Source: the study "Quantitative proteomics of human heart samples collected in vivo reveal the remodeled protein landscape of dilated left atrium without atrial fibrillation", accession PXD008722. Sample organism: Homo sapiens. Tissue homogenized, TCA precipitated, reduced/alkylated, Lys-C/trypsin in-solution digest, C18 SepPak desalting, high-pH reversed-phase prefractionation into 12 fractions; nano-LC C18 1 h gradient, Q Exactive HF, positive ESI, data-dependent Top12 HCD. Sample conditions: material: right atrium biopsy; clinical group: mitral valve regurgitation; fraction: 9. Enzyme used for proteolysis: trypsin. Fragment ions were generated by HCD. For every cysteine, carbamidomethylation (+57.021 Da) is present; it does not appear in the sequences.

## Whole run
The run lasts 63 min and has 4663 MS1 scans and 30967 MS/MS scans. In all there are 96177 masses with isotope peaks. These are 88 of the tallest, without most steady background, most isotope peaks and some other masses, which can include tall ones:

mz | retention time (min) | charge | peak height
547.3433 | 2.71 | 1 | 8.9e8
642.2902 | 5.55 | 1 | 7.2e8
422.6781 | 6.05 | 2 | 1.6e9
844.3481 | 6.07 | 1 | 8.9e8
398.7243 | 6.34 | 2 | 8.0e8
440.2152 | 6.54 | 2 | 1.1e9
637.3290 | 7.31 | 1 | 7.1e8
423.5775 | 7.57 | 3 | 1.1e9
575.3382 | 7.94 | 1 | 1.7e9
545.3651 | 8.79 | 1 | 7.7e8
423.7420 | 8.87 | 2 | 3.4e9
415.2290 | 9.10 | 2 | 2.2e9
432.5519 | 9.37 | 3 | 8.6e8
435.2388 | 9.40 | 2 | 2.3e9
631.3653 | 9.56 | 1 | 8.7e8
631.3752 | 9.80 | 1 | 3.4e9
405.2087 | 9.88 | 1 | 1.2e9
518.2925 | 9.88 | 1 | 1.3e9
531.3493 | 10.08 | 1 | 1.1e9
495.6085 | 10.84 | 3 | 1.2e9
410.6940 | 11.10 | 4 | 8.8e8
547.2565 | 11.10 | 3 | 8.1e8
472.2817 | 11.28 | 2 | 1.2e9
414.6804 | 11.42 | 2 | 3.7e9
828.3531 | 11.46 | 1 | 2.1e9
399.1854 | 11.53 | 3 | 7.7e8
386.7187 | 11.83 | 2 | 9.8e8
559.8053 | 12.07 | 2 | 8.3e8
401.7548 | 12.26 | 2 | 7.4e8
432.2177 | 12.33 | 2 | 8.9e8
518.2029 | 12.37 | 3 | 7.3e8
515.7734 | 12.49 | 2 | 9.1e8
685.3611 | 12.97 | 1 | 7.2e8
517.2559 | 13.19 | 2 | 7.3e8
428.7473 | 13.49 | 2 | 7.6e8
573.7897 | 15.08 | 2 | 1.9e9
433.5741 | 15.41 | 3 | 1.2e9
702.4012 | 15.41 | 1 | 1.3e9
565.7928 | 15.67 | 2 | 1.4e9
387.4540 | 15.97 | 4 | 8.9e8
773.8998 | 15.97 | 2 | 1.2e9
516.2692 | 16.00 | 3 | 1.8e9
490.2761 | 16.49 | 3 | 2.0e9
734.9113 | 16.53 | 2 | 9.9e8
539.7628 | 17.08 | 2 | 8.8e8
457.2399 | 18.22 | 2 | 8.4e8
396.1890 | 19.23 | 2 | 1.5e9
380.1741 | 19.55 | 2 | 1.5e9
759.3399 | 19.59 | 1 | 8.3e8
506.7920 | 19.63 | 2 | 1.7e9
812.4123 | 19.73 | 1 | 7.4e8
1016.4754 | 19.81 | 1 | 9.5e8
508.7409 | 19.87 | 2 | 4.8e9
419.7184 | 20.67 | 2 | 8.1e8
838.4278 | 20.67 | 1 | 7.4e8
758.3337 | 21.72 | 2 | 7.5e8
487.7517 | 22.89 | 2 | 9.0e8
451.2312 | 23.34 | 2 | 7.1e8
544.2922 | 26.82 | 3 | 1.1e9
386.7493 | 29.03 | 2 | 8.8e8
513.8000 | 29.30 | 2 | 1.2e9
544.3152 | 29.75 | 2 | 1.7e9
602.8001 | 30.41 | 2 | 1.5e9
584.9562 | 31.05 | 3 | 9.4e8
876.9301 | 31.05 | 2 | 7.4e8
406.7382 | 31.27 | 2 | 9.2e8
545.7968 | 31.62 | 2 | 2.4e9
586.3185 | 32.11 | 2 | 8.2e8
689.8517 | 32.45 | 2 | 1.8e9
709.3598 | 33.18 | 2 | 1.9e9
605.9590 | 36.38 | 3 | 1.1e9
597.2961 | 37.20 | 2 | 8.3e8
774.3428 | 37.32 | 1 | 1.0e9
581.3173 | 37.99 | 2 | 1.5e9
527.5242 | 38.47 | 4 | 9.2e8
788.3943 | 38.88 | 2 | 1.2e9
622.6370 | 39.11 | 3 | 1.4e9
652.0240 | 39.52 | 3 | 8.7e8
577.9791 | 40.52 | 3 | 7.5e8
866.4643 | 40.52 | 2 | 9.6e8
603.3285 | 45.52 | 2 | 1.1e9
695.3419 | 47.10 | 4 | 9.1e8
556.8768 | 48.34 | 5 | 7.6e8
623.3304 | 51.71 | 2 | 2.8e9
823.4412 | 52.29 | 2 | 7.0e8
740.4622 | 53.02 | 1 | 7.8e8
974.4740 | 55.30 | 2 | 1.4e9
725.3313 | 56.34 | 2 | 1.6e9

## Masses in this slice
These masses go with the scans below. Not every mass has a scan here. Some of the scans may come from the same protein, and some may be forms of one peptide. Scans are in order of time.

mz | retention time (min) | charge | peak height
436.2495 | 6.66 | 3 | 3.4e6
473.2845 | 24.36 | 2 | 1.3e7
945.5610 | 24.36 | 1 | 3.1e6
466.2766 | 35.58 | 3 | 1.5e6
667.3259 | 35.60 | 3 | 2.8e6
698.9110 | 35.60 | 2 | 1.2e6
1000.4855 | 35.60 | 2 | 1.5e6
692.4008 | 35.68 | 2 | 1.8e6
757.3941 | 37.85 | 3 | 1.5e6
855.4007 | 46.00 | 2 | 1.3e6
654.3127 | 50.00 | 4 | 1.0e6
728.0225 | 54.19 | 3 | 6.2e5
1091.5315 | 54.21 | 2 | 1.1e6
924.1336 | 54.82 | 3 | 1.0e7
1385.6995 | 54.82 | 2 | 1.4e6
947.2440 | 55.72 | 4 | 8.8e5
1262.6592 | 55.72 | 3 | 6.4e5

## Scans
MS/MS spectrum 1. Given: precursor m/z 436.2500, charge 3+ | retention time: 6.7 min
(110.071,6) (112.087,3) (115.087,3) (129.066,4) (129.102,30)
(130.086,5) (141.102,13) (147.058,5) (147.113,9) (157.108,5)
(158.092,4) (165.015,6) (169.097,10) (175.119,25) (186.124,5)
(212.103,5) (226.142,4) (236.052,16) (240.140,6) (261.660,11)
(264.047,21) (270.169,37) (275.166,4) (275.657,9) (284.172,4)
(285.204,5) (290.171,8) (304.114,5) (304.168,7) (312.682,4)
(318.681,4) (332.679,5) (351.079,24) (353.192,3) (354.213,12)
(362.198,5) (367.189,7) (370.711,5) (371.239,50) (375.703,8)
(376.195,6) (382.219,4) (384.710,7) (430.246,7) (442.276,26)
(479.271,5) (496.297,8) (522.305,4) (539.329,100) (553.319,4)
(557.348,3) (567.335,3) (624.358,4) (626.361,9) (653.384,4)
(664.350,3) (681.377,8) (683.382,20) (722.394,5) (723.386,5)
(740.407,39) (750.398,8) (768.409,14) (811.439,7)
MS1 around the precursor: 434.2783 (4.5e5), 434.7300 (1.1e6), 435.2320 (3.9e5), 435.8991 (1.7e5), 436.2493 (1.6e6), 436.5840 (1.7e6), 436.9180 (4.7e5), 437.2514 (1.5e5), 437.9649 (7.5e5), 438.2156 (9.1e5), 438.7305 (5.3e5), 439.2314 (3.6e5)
Matched peaks: y1 175.12, y3 371.24, y3 2+ 186.12, y4 442.28, y5 539.33, y5 2+ 270.17, y6 626.36, y7 683.38, y8 740.41, y9 811.44, b2 285.20, b4 496.30, b5 567.34, b5 2+ 284.17, b6 624.36, b6 2+ 312.68, b7 681.38, b8 768.41, b8 2+ 384.71, y1-H2O 157.11, y1-NH3 158.09, y3-NH3 354.21, y5-NH3 522.31, y8-H2O 722.39, b4-NH3 479.27, b4-NH3 2+ 240.14, b5-H2O 2+ 275.17, b5-NH3 2+ 275.66, b6-NH3 2+ 304.17, b7-NH3 664.35, b7-NH3 2+ 332.68, b8-H2O 750.40, b8-H2O 2+ 375.70, b8-NH3 2+ 376.20, a7 653.38, precursor-H2O 3+ 430.25, internal-AG 129.07, internal-PA-CO 141.10, internal-PA 169.10, internal-PN 212.10, imm. R-NH3 112.09
Ranking:
1. RKPNAGGSPAPVR	confident, 99%

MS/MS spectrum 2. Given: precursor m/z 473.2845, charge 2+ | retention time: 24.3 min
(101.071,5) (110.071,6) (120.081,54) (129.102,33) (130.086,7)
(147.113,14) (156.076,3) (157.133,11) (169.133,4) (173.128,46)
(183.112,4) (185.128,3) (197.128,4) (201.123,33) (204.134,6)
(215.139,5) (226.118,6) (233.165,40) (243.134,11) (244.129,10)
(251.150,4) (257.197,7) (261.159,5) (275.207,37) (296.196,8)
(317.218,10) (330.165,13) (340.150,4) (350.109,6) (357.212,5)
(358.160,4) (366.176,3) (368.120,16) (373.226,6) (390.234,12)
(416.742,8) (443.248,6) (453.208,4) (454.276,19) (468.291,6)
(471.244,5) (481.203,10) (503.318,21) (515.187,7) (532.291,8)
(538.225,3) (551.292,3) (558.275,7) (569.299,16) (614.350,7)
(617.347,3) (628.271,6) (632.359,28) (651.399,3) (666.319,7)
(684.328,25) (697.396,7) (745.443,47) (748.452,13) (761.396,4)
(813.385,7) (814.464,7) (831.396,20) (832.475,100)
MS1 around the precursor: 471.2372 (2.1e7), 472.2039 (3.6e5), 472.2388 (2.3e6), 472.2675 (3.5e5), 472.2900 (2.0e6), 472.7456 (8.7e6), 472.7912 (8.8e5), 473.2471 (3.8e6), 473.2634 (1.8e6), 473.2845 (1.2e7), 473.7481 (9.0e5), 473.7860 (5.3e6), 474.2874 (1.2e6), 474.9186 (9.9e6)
Matched peaks: y1 147.11, y2 275.21, y3 390.23, y4 503.32, y5 632.36, y6 745.44, y6 2+ 373.23, y7 832.48, y7 2+ 416.74, b2 201.12, b4 443.25, y1-H2O 129.10, y1-NH3 130.09, y2-H2O 257.20, y5-H2O 614.35, y7-H2O 814.46, b2-H2O 183.11, b3-H2O 296.20, a2 173.13, internal-LE-CO 215.14, internal-LE 243.13, internal-DK 244.13, internal-SLE 330.17, internal-ELD-H2O 340.15, internal-LDK 357.21, internal-ELD 358.16, internal-LELD 471.24
Ranking:
1. ISLELDKK	confident, 99%

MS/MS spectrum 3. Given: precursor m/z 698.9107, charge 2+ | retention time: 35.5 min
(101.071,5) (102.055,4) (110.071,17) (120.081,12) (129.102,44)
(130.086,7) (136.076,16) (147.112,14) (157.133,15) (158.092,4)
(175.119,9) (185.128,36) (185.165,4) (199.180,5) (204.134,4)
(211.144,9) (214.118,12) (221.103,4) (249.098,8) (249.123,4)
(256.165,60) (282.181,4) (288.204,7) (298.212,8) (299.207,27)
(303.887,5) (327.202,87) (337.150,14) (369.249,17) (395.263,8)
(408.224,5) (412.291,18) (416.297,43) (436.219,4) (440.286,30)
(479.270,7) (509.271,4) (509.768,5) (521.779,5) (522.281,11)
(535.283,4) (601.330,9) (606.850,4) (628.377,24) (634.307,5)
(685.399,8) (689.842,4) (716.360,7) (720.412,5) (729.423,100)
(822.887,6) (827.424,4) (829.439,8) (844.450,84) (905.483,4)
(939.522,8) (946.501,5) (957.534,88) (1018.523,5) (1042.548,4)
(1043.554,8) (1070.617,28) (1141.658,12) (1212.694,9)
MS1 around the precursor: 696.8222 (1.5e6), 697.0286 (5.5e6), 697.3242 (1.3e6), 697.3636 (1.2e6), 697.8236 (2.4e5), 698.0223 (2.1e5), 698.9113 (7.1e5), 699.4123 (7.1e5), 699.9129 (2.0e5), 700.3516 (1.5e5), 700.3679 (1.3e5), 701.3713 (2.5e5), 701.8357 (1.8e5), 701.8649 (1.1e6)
Matched peaks: y1 147.11, y3 416.30, y5 628.38, y6 729.42, y7 844.45, y8 957.53, y8 2+ 479.27, y9 1070.62, y10 1141.66, y11 1212.69, y11 2+ 606.85, b2 185.13, b3 256.17, b4 327.20, b5 440.29, y1-H2O 129.10, y1-NH3 130.09, y7-NH3 827.42, y8-H2O 939.52, a2 157.13, a4 299.21, a5 412.29, internal-AAA 214.12, internal-AIL 298.21, internal-AAIL 369.25
Ranking:
1. IAAAILN(deam)TPDLRK	confident, 99%

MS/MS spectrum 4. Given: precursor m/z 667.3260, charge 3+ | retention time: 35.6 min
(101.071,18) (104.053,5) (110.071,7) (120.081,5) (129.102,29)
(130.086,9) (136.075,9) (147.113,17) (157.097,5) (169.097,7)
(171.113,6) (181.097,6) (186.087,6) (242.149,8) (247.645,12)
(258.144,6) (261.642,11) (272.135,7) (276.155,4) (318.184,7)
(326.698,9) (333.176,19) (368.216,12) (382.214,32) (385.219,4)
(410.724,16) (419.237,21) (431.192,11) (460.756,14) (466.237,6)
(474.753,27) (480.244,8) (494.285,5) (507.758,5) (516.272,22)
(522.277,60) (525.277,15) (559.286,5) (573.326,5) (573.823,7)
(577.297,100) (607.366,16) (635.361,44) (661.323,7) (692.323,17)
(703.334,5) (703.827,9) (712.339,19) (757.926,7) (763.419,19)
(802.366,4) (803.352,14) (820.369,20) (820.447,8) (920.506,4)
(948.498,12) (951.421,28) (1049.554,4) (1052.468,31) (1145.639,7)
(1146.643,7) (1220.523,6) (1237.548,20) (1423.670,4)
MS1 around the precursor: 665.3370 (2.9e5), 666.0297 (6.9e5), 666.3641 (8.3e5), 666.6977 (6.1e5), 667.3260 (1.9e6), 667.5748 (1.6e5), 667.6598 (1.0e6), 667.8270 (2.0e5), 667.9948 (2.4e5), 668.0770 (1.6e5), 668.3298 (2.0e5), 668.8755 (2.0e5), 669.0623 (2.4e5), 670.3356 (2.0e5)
Matched peaks: y1 147.11, y2 276.16, y3 333.18, y4 480.24, y5 577.30, y6 692.32, y8 951.42, y9 1052.47, y11 1237.55, b2 272.14, b3 385.22, b4 522.28, b4 2+ 261.64, b5 635.36, b5 2+ 318.18, b6 763.42, b6 2+ 382.21, b7 820.45, b7 2+ 410.72, b8 948.50, b8 2+ 474.75, b9 1049.55, b9 2+ 525.28, b12 1423.67, b12 2+ 712.34, y1-H2O 129.10, y1-NH3 130.09, y2-H2O 258.14, y5-H2O 559.29, y7-H2O 802.37, y7-NH3 803.35, y11-NH3 1220.52, b8-NH3 2+ 466.24, b9-H2O 2+ 516.27, b12-H2O 2+ 703.33, b12-NH3 2+ 703.83, a4 494.29, a5 607.37, a8 920.51, precursor-H2O 3+ 661.32, internal-QG 186.09, internal-LQ 242.15, internal-PFGE 431.19, imm. Q 101.07, imm. M 104.05, imm. H 110.07, imm. F 120.08
Ranking:
1. DRLHLQGQTMQDPFGEK	confident, 99%

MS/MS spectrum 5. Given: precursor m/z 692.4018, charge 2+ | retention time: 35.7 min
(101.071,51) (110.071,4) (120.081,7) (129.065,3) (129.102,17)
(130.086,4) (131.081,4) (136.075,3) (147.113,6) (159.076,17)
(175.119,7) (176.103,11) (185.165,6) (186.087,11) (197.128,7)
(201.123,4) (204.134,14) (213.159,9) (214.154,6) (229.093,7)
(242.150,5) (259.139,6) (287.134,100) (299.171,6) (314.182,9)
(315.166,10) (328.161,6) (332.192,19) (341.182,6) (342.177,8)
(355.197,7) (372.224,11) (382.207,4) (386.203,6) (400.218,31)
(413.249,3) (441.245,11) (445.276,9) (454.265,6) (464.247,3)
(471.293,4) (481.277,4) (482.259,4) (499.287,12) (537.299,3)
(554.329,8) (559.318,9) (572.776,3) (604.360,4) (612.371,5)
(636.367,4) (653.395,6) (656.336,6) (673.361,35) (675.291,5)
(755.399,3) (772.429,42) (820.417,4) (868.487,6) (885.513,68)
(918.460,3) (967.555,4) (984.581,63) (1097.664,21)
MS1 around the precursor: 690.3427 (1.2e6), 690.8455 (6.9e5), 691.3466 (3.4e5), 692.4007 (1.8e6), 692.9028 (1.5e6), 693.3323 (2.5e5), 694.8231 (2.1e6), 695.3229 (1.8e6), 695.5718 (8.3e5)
Matched peaks: y1 147.11, y2 204.13, y3 332.19, y4 445.28, y5 559.32, y6 673.36, y7 772.43, y8 885.51, y9 984.58, y10 1097.66, b2 159.08, b3 287.13, b4 400.22, b5 499.29, b6 612.37, y1-H2O 129.10, y1-NH3 130.09, y3-H2O 314.18, y3-NH3 315.17, y6-NH3 656.34, y7-NH3 755.40, y8-NH3 868.49, y9-NH3 967.56, b4-H2O 382.21, b5-H2O 481.28, b5-NH3 482.26, a2 131.08, a3 259.14, a4 372.22, a5 471.29, internal-IV-CO 185.17, internal-GQ 186.09, internal-IV 213.16, internal-QI-CO 214.15, internal-NN 229.09, internal-QI 242.15, internal-GQI 299.17, internal-VNN 328.16, internal-NNI 342.18, internal-LVNN 441.25, imm. Q 101.07
Ranking:
1. TGQIVLVNNIQGK	confident, 99%

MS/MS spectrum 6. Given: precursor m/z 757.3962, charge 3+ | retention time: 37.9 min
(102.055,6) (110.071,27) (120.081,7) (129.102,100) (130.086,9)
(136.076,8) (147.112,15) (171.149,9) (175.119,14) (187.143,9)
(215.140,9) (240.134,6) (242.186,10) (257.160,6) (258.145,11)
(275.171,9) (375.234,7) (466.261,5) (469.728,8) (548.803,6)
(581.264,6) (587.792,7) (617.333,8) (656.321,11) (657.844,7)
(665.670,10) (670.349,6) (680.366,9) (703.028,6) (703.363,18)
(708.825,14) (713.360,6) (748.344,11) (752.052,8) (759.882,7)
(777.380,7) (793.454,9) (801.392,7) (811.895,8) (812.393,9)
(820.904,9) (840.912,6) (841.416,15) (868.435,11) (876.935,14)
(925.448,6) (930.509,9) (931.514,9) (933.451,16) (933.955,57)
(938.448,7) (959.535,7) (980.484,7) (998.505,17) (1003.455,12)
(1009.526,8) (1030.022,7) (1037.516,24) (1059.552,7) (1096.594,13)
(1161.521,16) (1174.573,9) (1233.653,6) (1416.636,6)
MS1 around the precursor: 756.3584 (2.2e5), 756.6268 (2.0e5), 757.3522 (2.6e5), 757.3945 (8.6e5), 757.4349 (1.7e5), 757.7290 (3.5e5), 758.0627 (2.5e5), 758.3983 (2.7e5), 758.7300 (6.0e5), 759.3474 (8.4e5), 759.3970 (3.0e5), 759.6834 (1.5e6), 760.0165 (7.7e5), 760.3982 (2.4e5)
Matched peaks: y1 147.11, y2 275.17, y8 959.54, y9 1096.59, y9 2+ 548.80, y10 1233.65, y10 2+ 617.33, b6 670.35, b7 801.39, b8 938.45, b8 2+ 469.73, b9 1037.52, b10 1174.57, b10 2+ 587.79, b11 2+ 656.32, b13 2+ 777.38, b14 2+ 820.90, b17 2+ 998.51, y1-H2O 129.10, y1-NH3 130.09, y2-H2O 257.16, y2-NH3 258.15, b14-H2O 2+ 811.90, b14-NH3 2+ 812.39, b15-H2O 2+ 868.44, a9 1009.53, imm. E 102.06, imm. H 110.07
Ranking:
1. RLAEAEMHVHHLESLLEQK	confident, 99%

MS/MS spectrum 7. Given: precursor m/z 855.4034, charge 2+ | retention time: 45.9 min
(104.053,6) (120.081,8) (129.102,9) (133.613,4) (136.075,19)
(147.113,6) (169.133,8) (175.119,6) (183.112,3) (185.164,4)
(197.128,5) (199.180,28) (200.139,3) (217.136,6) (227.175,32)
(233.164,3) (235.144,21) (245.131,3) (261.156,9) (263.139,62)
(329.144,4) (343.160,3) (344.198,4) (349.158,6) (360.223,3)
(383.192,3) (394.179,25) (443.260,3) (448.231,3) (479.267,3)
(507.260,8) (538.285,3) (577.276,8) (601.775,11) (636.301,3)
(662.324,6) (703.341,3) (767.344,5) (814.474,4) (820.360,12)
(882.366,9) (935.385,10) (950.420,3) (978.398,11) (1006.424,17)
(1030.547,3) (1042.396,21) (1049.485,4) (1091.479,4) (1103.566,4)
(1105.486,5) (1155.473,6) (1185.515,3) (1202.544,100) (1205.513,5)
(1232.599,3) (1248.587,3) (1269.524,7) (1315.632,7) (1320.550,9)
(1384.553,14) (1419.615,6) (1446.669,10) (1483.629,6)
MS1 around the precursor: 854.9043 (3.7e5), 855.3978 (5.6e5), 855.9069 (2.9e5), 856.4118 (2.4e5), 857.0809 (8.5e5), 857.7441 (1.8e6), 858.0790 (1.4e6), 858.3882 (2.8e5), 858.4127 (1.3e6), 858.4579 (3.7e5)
Matched peaks: y1 147.11, y2 261.16, y3 360.22, y4 507.26, y5 636.30, y6 767.34, y7 882.37, y8 1042.40, y9 1155.47, y10 1269.52, y11 1384.55, y12 1483.63, b2 227.18, y1-H2O 129.10, y4-CH4SO 443.26, y6-CH4SO 703.34, y8-CH4SO 978.40, y9-CH4SO 1091.48, y11-CH4SO 1320.55, y12-CH4SO 1419.62, b5-NH3 538.29, b10-H2O 1185.52, a2 199.18, internal-VDN 329.14, internal-DNL 343.16, imm. M 104.05
Ranking:
1. ILVDNLCDMEM(ox)VNK	probable, 90%

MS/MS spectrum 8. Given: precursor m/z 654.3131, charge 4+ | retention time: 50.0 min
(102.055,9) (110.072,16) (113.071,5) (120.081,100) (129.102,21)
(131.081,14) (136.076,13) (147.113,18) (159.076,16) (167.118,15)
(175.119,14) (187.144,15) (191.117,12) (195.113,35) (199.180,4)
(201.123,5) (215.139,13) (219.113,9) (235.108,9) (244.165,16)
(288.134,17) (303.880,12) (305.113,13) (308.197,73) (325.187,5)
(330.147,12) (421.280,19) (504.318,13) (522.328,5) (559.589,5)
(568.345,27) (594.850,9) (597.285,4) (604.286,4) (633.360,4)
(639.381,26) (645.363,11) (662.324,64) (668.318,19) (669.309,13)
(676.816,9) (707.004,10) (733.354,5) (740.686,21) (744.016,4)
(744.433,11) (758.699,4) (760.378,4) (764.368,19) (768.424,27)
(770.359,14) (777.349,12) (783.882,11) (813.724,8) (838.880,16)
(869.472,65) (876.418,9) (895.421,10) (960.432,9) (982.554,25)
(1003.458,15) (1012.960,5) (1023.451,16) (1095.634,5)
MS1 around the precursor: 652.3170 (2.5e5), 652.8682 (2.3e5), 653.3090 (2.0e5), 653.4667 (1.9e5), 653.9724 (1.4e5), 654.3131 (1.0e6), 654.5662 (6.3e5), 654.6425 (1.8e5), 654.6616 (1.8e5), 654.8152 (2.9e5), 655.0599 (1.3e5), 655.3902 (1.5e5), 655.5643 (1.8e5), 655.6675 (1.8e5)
Matched peaks: -
Ranking: unassigned

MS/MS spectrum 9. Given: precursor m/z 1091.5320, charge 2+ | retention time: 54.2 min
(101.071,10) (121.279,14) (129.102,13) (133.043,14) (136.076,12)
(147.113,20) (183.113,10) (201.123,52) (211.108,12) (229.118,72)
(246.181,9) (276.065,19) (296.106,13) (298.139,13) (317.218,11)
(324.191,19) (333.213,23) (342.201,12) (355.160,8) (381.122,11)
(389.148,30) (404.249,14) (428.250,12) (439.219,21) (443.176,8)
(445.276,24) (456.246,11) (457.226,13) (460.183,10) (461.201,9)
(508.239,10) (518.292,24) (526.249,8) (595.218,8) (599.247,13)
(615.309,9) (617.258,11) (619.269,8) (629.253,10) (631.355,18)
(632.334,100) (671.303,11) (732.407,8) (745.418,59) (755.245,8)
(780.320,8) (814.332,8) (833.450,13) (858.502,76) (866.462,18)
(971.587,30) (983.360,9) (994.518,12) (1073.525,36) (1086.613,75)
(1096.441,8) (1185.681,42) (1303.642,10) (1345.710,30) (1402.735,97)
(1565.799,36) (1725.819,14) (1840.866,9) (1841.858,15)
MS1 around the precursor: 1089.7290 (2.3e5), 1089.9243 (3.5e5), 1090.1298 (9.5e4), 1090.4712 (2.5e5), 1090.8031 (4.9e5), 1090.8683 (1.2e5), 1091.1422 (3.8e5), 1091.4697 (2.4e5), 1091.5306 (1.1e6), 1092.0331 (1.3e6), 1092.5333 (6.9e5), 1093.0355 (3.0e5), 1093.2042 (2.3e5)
Matched peaks: y1 147.11, y2 246.18, y3 333.21, y4 404.25, y5 518.29, y6 632.33, y7 745.42, y8 858.50, y9 971.59, y10 1086.61, y11 1185.68, y12 1345.71, y13 1402.74, y14 1565.80, y15 1725.82, y16 1840.87, b2 229.12, b3 342.20, b4 457.23, b5 617.26, b6 780.32, b9 1096.44, y1-H2O 129.10, y6-NH3 615.31, b2-H2O 211.11, b3-H2O 324.19, b4-H2O 439.22, b5-H2O 599.25, a2 201.12, internal-DC 276.07, internal-CYG 381.12, internal-LDC 389.15, imm. C(cam) 133.04, imm. Y 136.08, y16 isotope 1841.86
Ranking:
1. EVLDCYGCVDILINNASVK	confident, 99%

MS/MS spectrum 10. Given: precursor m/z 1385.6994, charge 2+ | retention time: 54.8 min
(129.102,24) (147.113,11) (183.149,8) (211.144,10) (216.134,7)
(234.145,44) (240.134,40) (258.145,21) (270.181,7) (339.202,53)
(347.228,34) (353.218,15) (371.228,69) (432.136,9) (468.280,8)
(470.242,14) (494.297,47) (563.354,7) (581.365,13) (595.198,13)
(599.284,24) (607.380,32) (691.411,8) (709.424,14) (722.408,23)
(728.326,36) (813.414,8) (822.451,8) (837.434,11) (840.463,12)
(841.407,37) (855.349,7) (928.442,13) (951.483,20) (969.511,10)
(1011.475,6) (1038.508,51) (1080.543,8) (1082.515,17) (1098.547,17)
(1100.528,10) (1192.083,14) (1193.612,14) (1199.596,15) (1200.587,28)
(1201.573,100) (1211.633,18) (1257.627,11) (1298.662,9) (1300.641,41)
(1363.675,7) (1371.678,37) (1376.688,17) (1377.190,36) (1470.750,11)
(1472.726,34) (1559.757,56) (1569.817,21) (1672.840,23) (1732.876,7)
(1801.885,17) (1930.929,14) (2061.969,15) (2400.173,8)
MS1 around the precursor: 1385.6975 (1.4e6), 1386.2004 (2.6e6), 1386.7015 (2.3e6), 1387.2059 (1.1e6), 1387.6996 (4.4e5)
Matched peaks: y1 147.11, y2 234.15, y3 347.23, y4 494.30, y5 607.38, y6 722.41, y7 837.43, y8 951.48, y9 1038.51, y10 1201.57, y11 1300.64, y12 1371.68, y13 1472.73, y14 1559.76, y15 1672.84, y16 1801.89, y17 1930.93, y18 2061.97, y21 2400.17, y21 2+ 1200.59, b2 258.15, b3 371.23, b4 468.28, b5 581.37, b6 709.42, b7 840.46, b8 969.51, b9 1098.55, b10 1211.63, b11 1298.66, b13 1470.75, b14 1569.82, b15 1732.88, b19 2+ 1082.52, y1-H2O 129.10, y2-H2O 216.13, b2-H2O 240.13, b3-H2O 353.22, b5-H2O 563.35, b6-H2O 691.41, b7-H2O 822.45, b9-H2O 1080.54, b10-H2O 1193.61, precursor-H2O 2+ 1376.69, precursor-NH3 2+ 1377.19, internal-IP-CO 183.15, internal-IP 211.14, internal-PLQ 339.20, internal-SNDD 432.14, internal-PLQM 470.24, internal-PLQME 599.28, internal-PLQMEE 728.33
Ranking:
1. EKIPLQMEELSTAVYSNDDLFISK	confident, 99%

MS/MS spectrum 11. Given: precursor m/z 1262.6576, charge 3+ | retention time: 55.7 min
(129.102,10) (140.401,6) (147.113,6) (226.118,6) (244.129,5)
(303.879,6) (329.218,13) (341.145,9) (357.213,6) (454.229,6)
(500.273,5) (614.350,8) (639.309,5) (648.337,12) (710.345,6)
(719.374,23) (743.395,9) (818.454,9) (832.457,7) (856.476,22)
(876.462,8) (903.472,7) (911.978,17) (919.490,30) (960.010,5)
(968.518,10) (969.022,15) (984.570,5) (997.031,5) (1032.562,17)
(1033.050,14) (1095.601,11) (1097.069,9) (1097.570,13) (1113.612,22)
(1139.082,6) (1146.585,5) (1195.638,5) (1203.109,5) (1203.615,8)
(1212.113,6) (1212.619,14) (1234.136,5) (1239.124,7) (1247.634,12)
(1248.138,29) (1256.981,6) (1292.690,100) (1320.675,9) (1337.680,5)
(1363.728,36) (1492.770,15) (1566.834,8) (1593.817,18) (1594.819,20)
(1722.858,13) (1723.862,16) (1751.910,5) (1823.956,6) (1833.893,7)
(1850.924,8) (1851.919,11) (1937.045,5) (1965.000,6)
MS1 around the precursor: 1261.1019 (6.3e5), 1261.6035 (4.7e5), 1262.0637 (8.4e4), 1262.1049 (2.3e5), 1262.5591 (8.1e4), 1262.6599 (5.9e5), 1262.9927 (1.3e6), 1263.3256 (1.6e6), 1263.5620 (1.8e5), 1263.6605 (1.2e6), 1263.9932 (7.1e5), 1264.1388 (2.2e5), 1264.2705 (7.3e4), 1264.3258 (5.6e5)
Matched peaks: y1 147.11, y5 648.34, y6 719.37, y7 832.46, y8 919.49, y10 1195.64, y11 1292.69, y12 1363.73, y13 1492.77, y14 1593.82, y15 1722.86, y16 1850.92, b3 244.13, b4 357.21, b6 614.35, b7 743.40, b8 856.48, b9 984.57, b10 1113.61, b14 1566.83, b16 1751.91, b16 2+ 876.46, b17 2+ 911.98, b18 2+ 968.52, b20 2+ 1097.07, b22 2+ 1212.11, b23 2+ 1247.63, y1-H2O 129.10, y16-NH3 1833.89, b3-H2O 226.12, b10-H2O 1095.60, b17-NH3 2+ 903.47, b18-NH3 2+ 960.01, b21-NH3 2+ 1139.08, b22-H2O 2+ 1203.11, b23-NH3 2+ 1239.12, a4 329.22, precursor-NH3 3+ 1256.98, internal-PEN 341.15, internal-PENI 454.23, internal-IKEE 500.27, internal-PENINA 639.31, b18 2+ isotope 969.02, b20 2+ isotope 1097.57, b22-H2O 2+ isotope 1203.62, b22 2+ isotope 1212.62, b23 2+ isotope 1248.14, y14 isotope 1594.82, y15 isotope 1723.86, y16 isotope 1851.92
Ranking:
1. VSGIKEEIKEPENINAALQETEAPYISIACDLIK	confident, 99%

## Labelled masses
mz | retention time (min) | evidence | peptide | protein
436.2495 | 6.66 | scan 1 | RKPNAGGSPAPVR | MAP7D1
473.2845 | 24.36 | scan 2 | ISLELDKK | DHRS7C
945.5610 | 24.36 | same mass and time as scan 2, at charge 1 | ISLELDKK | DHRS7C
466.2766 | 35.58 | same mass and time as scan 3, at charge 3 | IAAAILN(deam)TPDLRK | GOT2
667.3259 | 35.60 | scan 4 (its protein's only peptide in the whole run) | DRLHLQGQTMQDPFGEK | UBE2Z (rests on one peptide)
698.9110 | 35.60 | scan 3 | IAAAILN(deam)TPDLRK | GOT2
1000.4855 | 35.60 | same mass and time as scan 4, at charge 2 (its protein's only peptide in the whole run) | DRLHLQGQTMQDPFGEK | UBE2Z (rests on one peptide)
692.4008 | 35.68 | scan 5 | TGQIVLVNNIQGK | DHRS7C
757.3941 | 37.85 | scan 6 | RLAEAEMHVHHLESLLEQK | ERC1
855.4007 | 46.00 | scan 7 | ILVDNLCDMEM(ox)VNK | PPP1R12A
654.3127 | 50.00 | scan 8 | not assigned | -
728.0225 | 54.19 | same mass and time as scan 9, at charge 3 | EVLDCYGCVDILINNASVK | DHRS7C
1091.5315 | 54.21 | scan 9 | EVLDCYGCVDILINNASVK | DHRS7C
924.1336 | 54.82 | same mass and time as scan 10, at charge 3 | EKIPLQMEELSTAVYSNDDLFISK | RTN4
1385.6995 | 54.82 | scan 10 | EKIPLQMEELSTAVYSNDDLFISK | RTN4
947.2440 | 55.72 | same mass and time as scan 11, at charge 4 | VSGIKEEIKEPENINAALQETEAPYISIACDLIK | RTN4
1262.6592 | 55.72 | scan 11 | VSGIKEEIKEPENINAALQETEAPYISIACDLIK | RTN4

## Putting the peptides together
- Scans 2, 5 and 9: 3 peptides of Dehydrogenase/reductase SDR family member 7C (DHRS7C, A6NNS2). These scans cover residues 113-131, 139-146 and 171-183 of its 312 residues.
- Scans 10 and 11: 2 peptides of Reticulon-4 (RTN4, Q9NQC3). These scans cover residues 670-703 and 826-849 of its 1192 residues.